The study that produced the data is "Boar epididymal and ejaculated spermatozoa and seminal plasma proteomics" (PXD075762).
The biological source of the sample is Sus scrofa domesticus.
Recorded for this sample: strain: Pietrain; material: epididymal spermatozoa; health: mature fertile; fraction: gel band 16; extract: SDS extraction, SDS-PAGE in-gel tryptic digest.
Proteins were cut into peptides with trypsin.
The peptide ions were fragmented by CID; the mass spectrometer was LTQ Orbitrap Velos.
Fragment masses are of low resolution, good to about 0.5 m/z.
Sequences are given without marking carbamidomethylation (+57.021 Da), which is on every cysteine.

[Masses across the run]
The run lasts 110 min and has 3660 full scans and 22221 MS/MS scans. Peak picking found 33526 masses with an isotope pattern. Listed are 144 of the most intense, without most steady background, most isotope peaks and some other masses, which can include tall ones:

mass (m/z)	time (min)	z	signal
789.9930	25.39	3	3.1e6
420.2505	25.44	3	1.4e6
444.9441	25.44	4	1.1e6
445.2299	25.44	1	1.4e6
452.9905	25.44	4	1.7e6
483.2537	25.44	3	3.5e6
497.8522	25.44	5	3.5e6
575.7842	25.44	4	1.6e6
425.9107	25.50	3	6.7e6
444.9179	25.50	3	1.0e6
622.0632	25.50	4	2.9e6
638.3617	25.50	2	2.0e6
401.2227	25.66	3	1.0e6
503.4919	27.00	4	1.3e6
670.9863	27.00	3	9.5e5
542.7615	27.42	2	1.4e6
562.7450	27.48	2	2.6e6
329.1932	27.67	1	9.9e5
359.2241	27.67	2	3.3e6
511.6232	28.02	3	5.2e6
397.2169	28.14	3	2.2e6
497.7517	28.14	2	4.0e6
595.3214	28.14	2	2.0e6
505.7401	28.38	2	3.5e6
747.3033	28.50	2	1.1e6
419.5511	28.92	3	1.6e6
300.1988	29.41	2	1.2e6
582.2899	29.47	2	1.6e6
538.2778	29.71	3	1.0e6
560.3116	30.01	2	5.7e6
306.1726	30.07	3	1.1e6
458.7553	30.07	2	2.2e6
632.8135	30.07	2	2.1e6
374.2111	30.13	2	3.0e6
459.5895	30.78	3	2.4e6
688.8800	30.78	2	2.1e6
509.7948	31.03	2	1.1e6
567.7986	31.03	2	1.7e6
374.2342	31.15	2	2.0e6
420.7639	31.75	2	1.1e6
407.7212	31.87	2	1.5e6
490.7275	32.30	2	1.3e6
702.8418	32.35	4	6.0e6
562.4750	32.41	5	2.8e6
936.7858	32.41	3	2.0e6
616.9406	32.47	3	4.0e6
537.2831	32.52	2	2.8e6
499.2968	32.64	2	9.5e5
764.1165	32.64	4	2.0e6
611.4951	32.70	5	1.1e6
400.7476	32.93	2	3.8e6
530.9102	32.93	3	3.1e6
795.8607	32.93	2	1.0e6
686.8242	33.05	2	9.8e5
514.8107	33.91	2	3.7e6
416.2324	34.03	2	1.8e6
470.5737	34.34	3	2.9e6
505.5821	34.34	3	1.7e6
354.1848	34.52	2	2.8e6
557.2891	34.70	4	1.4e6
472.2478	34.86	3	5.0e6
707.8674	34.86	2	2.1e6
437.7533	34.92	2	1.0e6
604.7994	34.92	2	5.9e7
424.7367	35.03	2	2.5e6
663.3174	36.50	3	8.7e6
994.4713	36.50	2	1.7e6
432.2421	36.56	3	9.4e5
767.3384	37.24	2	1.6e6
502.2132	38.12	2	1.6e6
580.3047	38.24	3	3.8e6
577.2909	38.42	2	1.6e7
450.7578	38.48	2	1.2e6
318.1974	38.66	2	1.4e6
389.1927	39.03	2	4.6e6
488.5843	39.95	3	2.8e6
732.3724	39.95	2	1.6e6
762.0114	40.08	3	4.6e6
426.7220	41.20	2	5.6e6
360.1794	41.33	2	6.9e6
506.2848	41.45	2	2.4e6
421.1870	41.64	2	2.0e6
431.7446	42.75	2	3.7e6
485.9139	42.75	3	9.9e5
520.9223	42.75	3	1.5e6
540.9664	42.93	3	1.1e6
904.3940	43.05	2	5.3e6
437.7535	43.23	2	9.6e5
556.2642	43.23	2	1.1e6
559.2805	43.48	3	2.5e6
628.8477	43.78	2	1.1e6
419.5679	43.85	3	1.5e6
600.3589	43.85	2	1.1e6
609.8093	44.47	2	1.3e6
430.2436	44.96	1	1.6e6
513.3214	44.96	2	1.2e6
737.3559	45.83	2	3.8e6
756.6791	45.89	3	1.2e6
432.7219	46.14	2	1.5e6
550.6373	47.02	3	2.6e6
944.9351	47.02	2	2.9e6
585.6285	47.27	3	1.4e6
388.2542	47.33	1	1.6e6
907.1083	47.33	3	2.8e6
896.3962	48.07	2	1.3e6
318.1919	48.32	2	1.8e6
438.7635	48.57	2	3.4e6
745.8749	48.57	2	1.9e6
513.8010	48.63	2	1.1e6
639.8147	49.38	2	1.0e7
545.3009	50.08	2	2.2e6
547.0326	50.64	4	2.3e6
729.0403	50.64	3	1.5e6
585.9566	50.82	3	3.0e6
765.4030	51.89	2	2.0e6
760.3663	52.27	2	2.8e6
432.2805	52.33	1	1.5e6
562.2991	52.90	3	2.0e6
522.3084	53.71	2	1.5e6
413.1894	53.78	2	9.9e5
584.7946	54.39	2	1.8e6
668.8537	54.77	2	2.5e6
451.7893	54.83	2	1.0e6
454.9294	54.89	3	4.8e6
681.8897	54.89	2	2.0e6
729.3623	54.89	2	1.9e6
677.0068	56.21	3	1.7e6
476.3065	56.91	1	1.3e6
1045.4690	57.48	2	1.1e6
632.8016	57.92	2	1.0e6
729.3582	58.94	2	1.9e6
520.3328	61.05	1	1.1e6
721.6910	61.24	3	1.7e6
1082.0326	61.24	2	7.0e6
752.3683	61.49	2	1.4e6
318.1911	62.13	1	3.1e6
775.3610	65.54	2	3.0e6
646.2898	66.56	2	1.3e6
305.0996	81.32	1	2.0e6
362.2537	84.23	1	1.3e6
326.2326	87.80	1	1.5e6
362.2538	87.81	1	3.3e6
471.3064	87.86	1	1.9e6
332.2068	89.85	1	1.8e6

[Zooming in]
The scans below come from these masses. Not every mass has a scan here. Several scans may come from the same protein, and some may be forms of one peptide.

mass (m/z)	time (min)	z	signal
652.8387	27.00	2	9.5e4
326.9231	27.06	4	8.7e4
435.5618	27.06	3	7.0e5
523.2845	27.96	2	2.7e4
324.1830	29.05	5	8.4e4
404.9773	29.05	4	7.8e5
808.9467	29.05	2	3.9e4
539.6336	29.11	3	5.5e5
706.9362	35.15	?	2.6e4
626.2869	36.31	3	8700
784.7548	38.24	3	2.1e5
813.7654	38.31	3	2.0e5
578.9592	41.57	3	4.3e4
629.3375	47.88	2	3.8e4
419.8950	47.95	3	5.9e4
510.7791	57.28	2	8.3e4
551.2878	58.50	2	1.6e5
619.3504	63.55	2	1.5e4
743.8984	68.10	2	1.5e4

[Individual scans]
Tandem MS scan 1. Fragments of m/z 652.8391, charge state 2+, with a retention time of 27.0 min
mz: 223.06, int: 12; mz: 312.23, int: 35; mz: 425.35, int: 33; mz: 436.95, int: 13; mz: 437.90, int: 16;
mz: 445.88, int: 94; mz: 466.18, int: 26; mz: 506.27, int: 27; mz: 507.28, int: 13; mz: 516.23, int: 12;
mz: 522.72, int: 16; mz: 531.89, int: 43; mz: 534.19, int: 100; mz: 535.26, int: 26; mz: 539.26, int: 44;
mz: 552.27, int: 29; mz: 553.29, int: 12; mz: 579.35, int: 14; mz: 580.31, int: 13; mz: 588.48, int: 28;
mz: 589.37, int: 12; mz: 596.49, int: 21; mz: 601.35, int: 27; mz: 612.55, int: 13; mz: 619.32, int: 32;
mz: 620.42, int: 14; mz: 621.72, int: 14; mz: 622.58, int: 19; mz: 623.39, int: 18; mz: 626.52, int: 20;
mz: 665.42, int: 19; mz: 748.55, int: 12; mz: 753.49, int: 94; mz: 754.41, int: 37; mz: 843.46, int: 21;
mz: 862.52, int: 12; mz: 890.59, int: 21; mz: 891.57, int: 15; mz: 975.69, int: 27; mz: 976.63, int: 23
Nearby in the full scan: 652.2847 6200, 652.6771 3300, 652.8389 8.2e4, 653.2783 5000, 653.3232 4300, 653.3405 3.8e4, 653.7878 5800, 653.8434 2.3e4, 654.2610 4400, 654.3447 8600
Peaks accounted for: 312.23 y2; 425.35 y3; 539.26 y4; 753.49 y6; 890.59 y7; 445.88 y7^2; 531.89 y9^2; 588.48 y10^2; 552.27 b5; 665.42 b6; 534.19 b5-H2O; 862.52 b8-H2O; 535.26 b5-H2O isotope; 553.29 b5 isotope; 754.41 y6 isotope
Hits:
  ELGDHITNLHR | near certain, 99%
From: Ferritin (FTH1, A0A8D1KMQ5)

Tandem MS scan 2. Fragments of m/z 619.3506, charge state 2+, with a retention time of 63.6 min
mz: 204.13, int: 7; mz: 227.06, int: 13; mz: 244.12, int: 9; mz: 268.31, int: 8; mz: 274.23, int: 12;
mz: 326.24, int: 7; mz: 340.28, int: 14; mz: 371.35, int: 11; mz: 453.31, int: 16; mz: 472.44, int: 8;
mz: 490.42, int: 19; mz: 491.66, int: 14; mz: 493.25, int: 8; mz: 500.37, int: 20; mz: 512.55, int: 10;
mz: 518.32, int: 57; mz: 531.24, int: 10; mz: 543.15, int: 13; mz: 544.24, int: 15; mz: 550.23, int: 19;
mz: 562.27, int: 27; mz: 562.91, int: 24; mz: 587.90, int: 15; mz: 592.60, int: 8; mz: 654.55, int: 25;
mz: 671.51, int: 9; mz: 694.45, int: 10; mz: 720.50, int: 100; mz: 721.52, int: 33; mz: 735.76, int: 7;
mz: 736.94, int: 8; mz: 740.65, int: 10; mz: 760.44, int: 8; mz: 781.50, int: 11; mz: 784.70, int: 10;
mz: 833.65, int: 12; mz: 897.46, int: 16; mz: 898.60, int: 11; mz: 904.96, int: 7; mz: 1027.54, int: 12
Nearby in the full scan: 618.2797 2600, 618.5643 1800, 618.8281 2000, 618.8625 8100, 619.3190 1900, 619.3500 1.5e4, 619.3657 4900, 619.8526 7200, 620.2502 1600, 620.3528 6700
Peaks accounted for: 720.50 y7; 833.65 y8; 518.32 b5; 274.23 b3-H2O; 500.37 b5-H2O; 490.42 a5; 721.52 y7 isotope
Hits:
  FGSLLPIHPVAS | likely, 70%
From: Serine/threonine-protein phosphatase 2A activator (A0A8D1YGK8), if the peptide is right

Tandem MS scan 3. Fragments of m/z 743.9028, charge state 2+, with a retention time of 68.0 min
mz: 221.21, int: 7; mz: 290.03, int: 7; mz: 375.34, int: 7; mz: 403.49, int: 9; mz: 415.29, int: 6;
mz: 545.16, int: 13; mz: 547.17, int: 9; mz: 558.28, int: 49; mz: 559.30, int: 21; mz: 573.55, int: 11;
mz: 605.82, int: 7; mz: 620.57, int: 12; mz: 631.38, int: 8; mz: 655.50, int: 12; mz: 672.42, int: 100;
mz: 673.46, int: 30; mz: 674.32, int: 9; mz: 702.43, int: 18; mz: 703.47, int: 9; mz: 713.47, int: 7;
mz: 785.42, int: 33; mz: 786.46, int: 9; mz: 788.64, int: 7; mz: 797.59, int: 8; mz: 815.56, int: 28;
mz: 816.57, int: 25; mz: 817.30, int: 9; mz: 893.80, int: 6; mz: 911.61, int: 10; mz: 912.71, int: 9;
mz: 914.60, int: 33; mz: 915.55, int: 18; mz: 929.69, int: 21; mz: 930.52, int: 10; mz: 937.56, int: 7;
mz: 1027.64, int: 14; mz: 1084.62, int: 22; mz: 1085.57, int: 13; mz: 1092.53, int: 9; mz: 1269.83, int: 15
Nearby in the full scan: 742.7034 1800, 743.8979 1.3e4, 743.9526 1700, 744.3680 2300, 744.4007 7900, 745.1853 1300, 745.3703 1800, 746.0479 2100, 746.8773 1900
Peaks accounted for: 558.28 y5; 672.42 y6; 785.42 y7; 914.60 y8; 1027.64 y9; 1084.62 y10; 290.03 b3; 403.49 b4; 573.55 b6; 702.43 b7; 815.56 b8; 929.69 b9; 1269.83 b12; 655.50 y6-NH3; 797.59 b8-H2O; 911.61 b9-H2O; 375.34 a4; 559.30 y5 isotope; 673.46 y6 isotope; 703.47 b7 isotope; 786.46 y7 isotope; 915.55 y8 isotope; 930.52 b9 isotope; 1085.57 y10 isotope
Hits:
  AAFLGLELNPDQAK | very likely, 90%
From: Angiotensin-converting enzyme (A0A8D0VCG8)

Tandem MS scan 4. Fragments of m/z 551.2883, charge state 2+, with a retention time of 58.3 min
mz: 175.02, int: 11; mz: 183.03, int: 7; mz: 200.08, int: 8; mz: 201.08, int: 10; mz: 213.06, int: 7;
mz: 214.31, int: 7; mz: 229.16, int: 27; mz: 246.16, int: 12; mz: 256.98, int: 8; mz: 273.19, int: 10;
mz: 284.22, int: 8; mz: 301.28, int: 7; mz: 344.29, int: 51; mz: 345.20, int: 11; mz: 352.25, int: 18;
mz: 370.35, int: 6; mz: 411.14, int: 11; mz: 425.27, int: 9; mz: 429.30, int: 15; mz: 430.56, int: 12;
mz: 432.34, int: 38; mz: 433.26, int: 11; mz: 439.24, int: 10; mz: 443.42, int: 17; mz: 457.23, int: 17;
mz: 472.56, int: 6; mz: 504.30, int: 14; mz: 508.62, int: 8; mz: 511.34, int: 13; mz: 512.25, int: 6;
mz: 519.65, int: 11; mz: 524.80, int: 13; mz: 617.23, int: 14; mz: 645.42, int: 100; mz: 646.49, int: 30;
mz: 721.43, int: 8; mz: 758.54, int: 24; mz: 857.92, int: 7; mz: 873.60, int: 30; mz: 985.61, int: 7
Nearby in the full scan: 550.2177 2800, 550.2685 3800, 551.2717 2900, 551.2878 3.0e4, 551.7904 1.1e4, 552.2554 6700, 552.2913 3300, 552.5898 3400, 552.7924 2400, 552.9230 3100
Peaks accounted for: 175.02 y1; 246.16 y2; 432.34 y3; 645.42 y5; 758.54 y6; 873.60 y7; 229.16 b2; 344.29 b3; 457.23 b4; 439.24 b4-H2O; 201.08 a2; 433.26 y3 isotope; 646.49 y5 isotope
Hits:
  LDDLVNWAR | near certain, 99%
From: NADH:ubiquinone oxidoreductase core subunit S7 (NDUFS7, A0A8D1ELJ5)

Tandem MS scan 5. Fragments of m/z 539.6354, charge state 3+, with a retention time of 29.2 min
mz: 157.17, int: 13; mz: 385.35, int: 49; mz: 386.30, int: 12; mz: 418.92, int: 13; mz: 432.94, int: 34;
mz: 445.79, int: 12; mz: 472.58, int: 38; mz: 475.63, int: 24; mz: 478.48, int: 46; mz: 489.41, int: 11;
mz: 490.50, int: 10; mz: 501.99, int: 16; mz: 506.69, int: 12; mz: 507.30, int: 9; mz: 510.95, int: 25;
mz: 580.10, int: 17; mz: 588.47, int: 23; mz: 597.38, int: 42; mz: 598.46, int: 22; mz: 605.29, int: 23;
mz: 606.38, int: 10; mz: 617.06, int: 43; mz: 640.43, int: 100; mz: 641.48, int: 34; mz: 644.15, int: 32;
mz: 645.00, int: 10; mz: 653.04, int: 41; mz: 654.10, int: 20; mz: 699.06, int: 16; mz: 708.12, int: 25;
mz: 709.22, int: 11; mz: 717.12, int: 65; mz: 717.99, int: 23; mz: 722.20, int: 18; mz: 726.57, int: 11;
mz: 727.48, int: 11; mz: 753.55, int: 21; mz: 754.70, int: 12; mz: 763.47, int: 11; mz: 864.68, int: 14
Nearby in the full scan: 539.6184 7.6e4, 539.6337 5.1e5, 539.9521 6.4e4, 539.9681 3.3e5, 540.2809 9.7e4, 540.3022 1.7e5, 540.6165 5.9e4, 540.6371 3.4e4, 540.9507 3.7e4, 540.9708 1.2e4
Against scan 1, the neutral mass is about 312.22 Da heavier. Recurring here: that scan's y6 and y7^2. Shifted by that mass: scan 1's b5 to 864.68 (b8 here).
Peaks accounted for: 640.43 y5; 753.55 y6; 445.79 y7^2; 653.04 y11^2; 717.12 y12^2; 478.48 y12^3; 864.68 b8; 432.94 b8^2; 489.41 b9^2; 722.20 b13^2; 708.12 y12-H2O^2; 641.48 y5 isotope; 754.70 y6 isotope
Hits:
  AIKELGDHITNLHR | near certain, 99%
From: Ferritin (FTH1, A0A8D1KMQ5)

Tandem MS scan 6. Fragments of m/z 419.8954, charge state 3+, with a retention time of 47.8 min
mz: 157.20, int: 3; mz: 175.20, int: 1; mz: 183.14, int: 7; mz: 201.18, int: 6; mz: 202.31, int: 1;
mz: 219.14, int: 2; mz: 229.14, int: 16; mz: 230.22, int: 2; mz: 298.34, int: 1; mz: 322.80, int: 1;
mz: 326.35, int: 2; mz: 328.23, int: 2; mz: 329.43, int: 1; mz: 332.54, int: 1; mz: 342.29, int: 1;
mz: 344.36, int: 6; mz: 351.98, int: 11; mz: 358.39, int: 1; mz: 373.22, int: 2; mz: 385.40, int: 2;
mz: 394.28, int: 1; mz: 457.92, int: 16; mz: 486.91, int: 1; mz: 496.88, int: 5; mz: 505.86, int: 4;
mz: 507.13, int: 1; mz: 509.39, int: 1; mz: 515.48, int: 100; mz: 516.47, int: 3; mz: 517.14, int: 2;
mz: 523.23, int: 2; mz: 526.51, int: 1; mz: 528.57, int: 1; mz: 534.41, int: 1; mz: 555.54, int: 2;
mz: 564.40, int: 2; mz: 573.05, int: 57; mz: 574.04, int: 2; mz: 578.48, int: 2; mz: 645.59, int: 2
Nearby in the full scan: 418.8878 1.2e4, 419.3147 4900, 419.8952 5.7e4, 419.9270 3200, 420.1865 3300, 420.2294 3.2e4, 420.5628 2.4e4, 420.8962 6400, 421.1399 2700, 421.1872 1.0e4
Peaks accounted for: 351.98 y5^2; 457.92 y7^2; 515.48 y8^2; 573.05 y9^2; 229.14 b2; 157.20 y1-H2O; 201.18 a2
Hits:
  LDDLVNWARR | very likely, 90%
From: NADH:ubiquinone oxidoreductase core subunit S7 (NDUFS7, A0A8D1ELJ5)

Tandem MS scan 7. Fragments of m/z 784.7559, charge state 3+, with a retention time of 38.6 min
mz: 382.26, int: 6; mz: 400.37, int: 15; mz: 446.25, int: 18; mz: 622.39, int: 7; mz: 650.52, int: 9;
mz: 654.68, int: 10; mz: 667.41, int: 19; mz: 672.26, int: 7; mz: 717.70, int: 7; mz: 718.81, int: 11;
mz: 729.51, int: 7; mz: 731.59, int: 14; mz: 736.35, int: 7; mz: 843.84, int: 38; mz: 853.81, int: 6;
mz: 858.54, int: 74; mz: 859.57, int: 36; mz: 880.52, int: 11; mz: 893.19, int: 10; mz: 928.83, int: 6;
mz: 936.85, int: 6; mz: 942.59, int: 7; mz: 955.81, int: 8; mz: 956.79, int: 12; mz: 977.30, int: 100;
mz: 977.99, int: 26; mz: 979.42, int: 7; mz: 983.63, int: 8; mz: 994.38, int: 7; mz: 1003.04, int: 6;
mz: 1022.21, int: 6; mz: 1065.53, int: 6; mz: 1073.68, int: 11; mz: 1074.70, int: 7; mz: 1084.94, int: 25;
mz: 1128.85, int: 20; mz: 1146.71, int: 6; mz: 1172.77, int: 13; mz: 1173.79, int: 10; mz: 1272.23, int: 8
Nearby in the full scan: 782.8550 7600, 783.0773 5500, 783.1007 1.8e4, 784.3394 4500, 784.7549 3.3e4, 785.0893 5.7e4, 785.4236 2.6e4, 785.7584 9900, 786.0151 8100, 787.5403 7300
Peaks accounted for: 446.25 y4; 858.54 y8; 1073.68 y10; 1172.77 y11; 672.26 y13^2; 843.84 y17^2; 893.19 y18^2; 928.83 y19^2; 977.30 y20^2; 1084.94 y22^2; 400.37 b4; 667.41 b7; 382.26 b4-H2O; 859.57 y8 isotope; 1074.70 y10 isotope; 1173.79 y11 isotope
Hits:
  PSSQPAVSQAGAVVSKPTTLPSSR | near certain, 99%
From: NADH:ubiquinone oxidoreductase core subunit S7 (NDUFS7, A0A8D1ELJ5)

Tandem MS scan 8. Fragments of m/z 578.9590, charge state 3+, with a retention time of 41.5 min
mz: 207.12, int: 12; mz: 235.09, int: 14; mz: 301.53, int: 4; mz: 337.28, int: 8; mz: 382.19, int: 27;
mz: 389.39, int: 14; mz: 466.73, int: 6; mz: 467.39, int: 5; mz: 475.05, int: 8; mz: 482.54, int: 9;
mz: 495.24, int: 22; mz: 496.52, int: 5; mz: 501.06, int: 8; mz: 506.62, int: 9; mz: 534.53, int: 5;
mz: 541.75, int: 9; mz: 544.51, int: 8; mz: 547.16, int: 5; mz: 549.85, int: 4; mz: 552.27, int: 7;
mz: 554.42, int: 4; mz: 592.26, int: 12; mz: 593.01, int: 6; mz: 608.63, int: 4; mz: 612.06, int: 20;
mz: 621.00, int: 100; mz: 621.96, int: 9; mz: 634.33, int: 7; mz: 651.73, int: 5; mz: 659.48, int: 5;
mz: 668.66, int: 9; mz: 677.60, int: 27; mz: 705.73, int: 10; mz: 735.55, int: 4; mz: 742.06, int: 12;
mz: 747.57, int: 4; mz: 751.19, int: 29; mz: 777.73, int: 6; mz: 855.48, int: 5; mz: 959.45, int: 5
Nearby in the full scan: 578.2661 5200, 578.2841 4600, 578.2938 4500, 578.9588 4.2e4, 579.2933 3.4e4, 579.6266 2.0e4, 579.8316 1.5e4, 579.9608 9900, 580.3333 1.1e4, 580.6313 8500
Peaks accounted for: 735.55 y6; 506.62 y8^2; 541.75 y9^2; 592.26 y10^2; 621.00 y11^2; 677.60 y12^2; 751.19 y13^2; 235.09 b2; 382.19 b3; 495.24 b4; 552.27 b5; 742.06 y13-H2O^2; 207.12 a2
Hits:
  AYFLGTAM[Oxidation]EPHQVVR | near certain, 98%
From: Angiotensin-converting enzyme (A0A8D0VCG8)

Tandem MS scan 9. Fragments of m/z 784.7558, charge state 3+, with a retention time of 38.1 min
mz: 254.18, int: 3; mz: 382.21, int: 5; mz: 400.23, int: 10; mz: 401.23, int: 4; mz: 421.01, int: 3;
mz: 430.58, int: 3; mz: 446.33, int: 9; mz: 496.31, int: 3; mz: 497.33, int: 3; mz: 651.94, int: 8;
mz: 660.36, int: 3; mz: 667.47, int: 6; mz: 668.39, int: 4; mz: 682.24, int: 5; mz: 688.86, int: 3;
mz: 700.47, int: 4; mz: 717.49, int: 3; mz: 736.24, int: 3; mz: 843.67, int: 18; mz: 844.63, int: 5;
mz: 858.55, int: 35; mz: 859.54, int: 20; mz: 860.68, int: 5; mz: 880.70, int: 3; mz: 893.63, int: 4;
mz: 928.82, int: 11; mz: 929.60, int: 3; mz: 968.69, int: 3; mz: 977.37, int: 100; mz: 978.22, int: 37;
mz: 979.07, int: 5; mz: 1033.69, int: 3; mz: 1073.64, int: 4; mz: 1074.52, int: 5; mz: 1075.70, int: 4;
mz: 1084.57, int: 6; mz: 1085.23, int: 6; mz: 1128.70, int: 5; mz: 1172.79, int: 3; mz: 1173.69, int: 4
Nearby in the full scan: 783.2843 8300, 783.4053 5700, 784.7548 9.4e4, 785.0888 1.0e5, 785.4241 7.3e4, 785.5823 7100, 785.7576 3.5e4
Same precursor as scan 7 and at about the same time. The peaks in common include scan 7's y4, y8, y10, y11, y17^2, y19^2, y20^2 and y22^2.
Peaks accounted for: 446.33 y4; 660.36 y6; 858.55 y8; 1073.64 y10; 1172.79 y11; 700.47 y14^2; 843.67 y17^2; 928.82 y19^2; 977.37 y20^2; 1084.57 y22^2; 400.23 b4; 497.33 b5; 667.47 b7; 254.18 b3-H2O; 382.21 b4-H2O; 401.23 b4 isotope; 859.54 y8 isotope
Hits:
  PSSQPAVSQAGAVVSKPTTLPSSR | very likely, 90%
From: NADH:ubiquinone oxidoreductase core subunit S7 (NDUFS7, A0A8D1ELJ5)

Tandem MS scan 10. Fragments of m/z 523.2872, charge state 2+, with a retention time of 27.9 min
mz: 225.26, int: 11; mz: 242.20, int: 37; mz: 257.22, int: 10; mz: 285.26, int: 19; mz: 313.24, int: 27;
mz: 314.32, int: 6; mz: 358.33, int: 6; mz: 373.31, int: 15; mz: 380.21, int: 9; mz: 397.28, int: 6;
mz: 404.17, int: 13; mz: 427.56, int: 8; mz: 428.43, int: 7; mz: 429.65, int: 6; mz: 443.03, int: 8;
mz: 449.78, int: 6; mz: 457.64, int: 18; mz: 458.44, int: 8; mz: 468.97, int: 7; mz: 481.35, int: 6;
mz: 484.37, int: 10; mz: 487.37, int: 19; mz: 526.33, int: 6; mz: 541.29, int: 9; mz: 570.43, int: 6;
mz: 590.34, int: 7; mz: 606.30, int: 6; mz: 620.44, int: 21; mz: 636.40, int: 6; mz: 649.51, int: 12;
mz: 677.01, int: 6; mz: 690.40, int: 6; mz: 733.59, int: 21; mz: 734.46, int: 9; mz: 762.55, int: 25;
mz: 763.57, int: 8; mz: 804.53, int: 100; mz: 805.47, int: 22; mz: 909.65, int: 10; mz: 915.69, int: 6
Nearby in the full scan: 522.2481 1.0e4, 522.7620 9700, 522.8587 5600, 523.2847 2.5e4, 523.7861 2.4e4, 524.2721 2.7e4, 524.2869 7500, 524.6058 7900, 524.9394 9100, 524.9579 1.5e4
Peaks accounted for: 404.17 y4; 620.44 y6; 733.59 y7; 804.53 y8; 242.20 b2; 313.24 b3; 541.29 b5; 487.37 y5-H2O; 225.26 b2-NH3; 285.26 a3; 734.46 y7 isotope; 805.47 y8 isotope
Hits:
  IQALDTGTAR | near certain, 98%
From: Cathepsin F (CTSF, A0A8D0NBE3)

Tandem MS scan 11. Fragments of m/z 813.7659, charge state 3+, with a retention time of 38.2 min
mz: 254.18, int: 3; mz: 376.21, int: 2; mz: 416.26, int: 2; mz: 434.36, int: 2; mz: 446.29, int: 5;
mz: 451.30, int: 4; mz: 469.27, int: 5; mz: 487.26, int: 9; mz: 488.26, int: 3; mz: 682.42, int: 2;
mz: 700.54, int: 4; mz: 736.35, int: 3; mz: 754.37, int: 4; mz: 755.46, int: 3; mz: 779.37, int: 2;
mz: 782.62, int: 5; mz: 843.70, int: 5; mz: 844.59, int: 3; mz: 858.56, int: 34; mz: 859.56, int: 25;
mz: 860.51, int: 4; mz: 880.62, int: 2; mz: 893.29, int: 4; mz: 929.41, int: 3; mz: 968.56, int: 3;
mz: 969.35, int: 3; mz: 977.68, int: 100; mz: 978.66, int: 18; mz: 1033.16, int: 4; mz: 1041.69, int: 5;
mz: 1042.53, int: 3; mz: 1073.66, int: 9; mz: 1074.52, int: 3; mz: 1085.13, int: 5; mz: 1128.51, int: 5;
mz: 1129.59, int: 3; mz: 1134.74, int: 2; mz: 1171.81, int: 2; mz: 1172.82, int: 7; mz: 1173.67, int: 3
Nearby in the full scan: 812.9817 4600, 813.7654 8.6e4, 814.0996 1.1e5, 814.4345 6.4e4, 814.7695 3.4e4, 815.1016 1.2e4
Relative to scan 7, this peptide measures about 87.03 Da heavier. The peaks in common include that scan's y4, y8, y10, y11, y17^2 and y18^2. Shifted by that mass: scan 7's b4 to 487.26 (b5 here), b7 to 754.37 (b8 here).
Peaks accounted for: 446.29 y4; 858.56 y8; 1073.66 y10; 1172.82 y11; 700.54 y14^2; 843.70 y17^2; 893.29 y18^2; 487.26 b5; 754.37 b8; 254.18 b3-H2O; 469.27 b5-H2O; 488.26 b5 isotope; 1074.52 y10 isotope; 1173.67 y11 isotope
Hits:
  SPSSQPAVSQAGAVVSKPTTLPSSR | very likely, 90%
From: NADH:ubiquinone oxidoreductase core subunit S7 (NDUFS7, A0A8D1ELJ5)

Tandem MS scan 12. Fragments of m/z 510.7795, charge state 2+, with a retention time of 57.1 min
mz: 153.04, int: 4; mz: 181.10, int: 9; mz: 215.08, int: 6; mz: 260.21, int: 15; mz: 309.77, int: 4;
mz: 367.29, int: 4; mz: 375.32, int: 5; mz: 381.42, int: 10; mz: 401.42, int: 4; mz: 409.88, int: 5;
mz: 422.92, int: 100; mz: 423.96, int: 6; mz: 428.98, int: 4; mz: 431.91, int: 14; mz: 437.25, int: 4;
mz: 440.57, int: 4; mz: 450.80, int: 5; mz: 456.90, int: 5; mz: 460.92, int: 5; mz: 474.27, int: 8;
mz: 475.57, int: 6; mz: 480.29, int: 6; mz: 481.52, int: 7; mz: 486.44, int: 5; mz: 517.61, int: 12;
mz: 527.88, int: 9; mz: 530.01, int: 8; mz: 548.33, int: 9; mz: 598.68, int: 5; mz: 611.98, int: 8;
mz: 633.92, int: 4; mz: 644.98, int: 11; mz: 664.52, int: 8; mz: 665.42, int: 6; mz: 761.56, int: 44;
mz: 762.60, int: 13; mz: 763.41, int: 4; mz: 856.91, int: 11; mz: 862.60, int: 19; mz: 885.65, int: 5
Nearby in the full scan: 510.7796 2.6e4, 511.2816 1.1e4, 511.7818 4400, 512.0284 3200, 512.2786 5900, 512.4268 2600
Peaks accounted for: 517.61 y4; 664.52 y5; 761.56 y6; 381.42 y6^2; 862.60 y7; 431.91 y7^2; 260.21 b3; 422.92 y7-H2O^2; 486.44 b5-H2O; 762.60 y6 isotope
Hits:
  SATPFWAIK | near certain, 99%
From: Cathepsin F (CTSF, A0A8D0NBE3)

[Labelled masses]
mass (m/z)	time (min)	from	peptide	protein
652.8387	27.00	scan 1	ELGDHITNLHR	FTH1
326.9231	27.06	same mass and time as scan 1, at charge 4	ELGDHITNLHR	FTH1
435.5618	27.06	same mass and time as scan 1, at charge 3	ELGDHITNLHR	FTH1
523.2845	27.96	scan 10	IQALDTGTAR	CTSF
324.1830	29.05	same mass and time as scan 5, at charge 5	AIKELGDHITNLHR	FTH1
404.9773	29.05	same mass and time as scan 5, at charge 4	AIKELGDHITNLHR	FTH1
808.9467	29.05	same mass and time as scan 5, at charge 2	AIKELGDHITNLHR	FTH1
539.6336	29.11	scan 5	AIKELGDHITNLHR	FTH1
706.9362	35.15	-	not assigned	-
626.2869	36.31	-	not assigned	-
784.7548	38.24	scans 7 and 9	PSSQPAVSQAGAVVSKPTTLPSSR	NDUFS7
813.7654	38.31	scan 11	SPSSQPAVSQAGAVVSKPTTLPSSR	NDUFS7
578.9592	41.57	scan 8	AYFLGTAM[Oxidation]EPHQVVR	Angiotensin-converting enzyme (A0A8D0VCG8)
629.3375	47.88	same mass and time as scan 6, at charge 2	LDDLVNWARR	NDUFS7
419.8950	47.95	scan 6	LDDLVNWARR	NDUFS7
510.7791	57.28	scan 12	SATPFWAIK	CTSF
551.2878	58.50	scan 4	LDDLVNWAR	NDUFS7
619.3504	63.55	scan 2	FGSLLPIHPVAS (uncertain)	Serine/threonine-protein phosphatase 2A activator (A0A8D1YGK8), if the peptide is right
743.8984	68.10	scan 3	AAFLGLELNPDQAK	Angiotensin-converting enzyme (A0A8D0VCG8)

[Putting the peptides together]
- Scans 1 and 5: 2 peptides of Ferritin (FTH1, A0A8D1KMQ5). These scans cover residues 152-165 of its 188 residues.
- Scans 3 and 8: 2 peptides of Angiotensin-converting enzyme (A0A8D0VCG8). These scans cover residues 623-636 and 696-710 of its 752 residues.
- Scans 4, 6, 7, 9 and 11: 4 peptides of NADH:ubiquinone oxidoreductase core subunit S7 (NDUFS7, A0A8D1ELJ5). These scans cover residues 85-109 and 117-126 of its 303 residues.
- Scans 10 and 12: 2 peptides of Cathepsin F (CTSF, A0A8D0NBE3). These scans cover residues 227-236 and 448-456 of its 490 residues.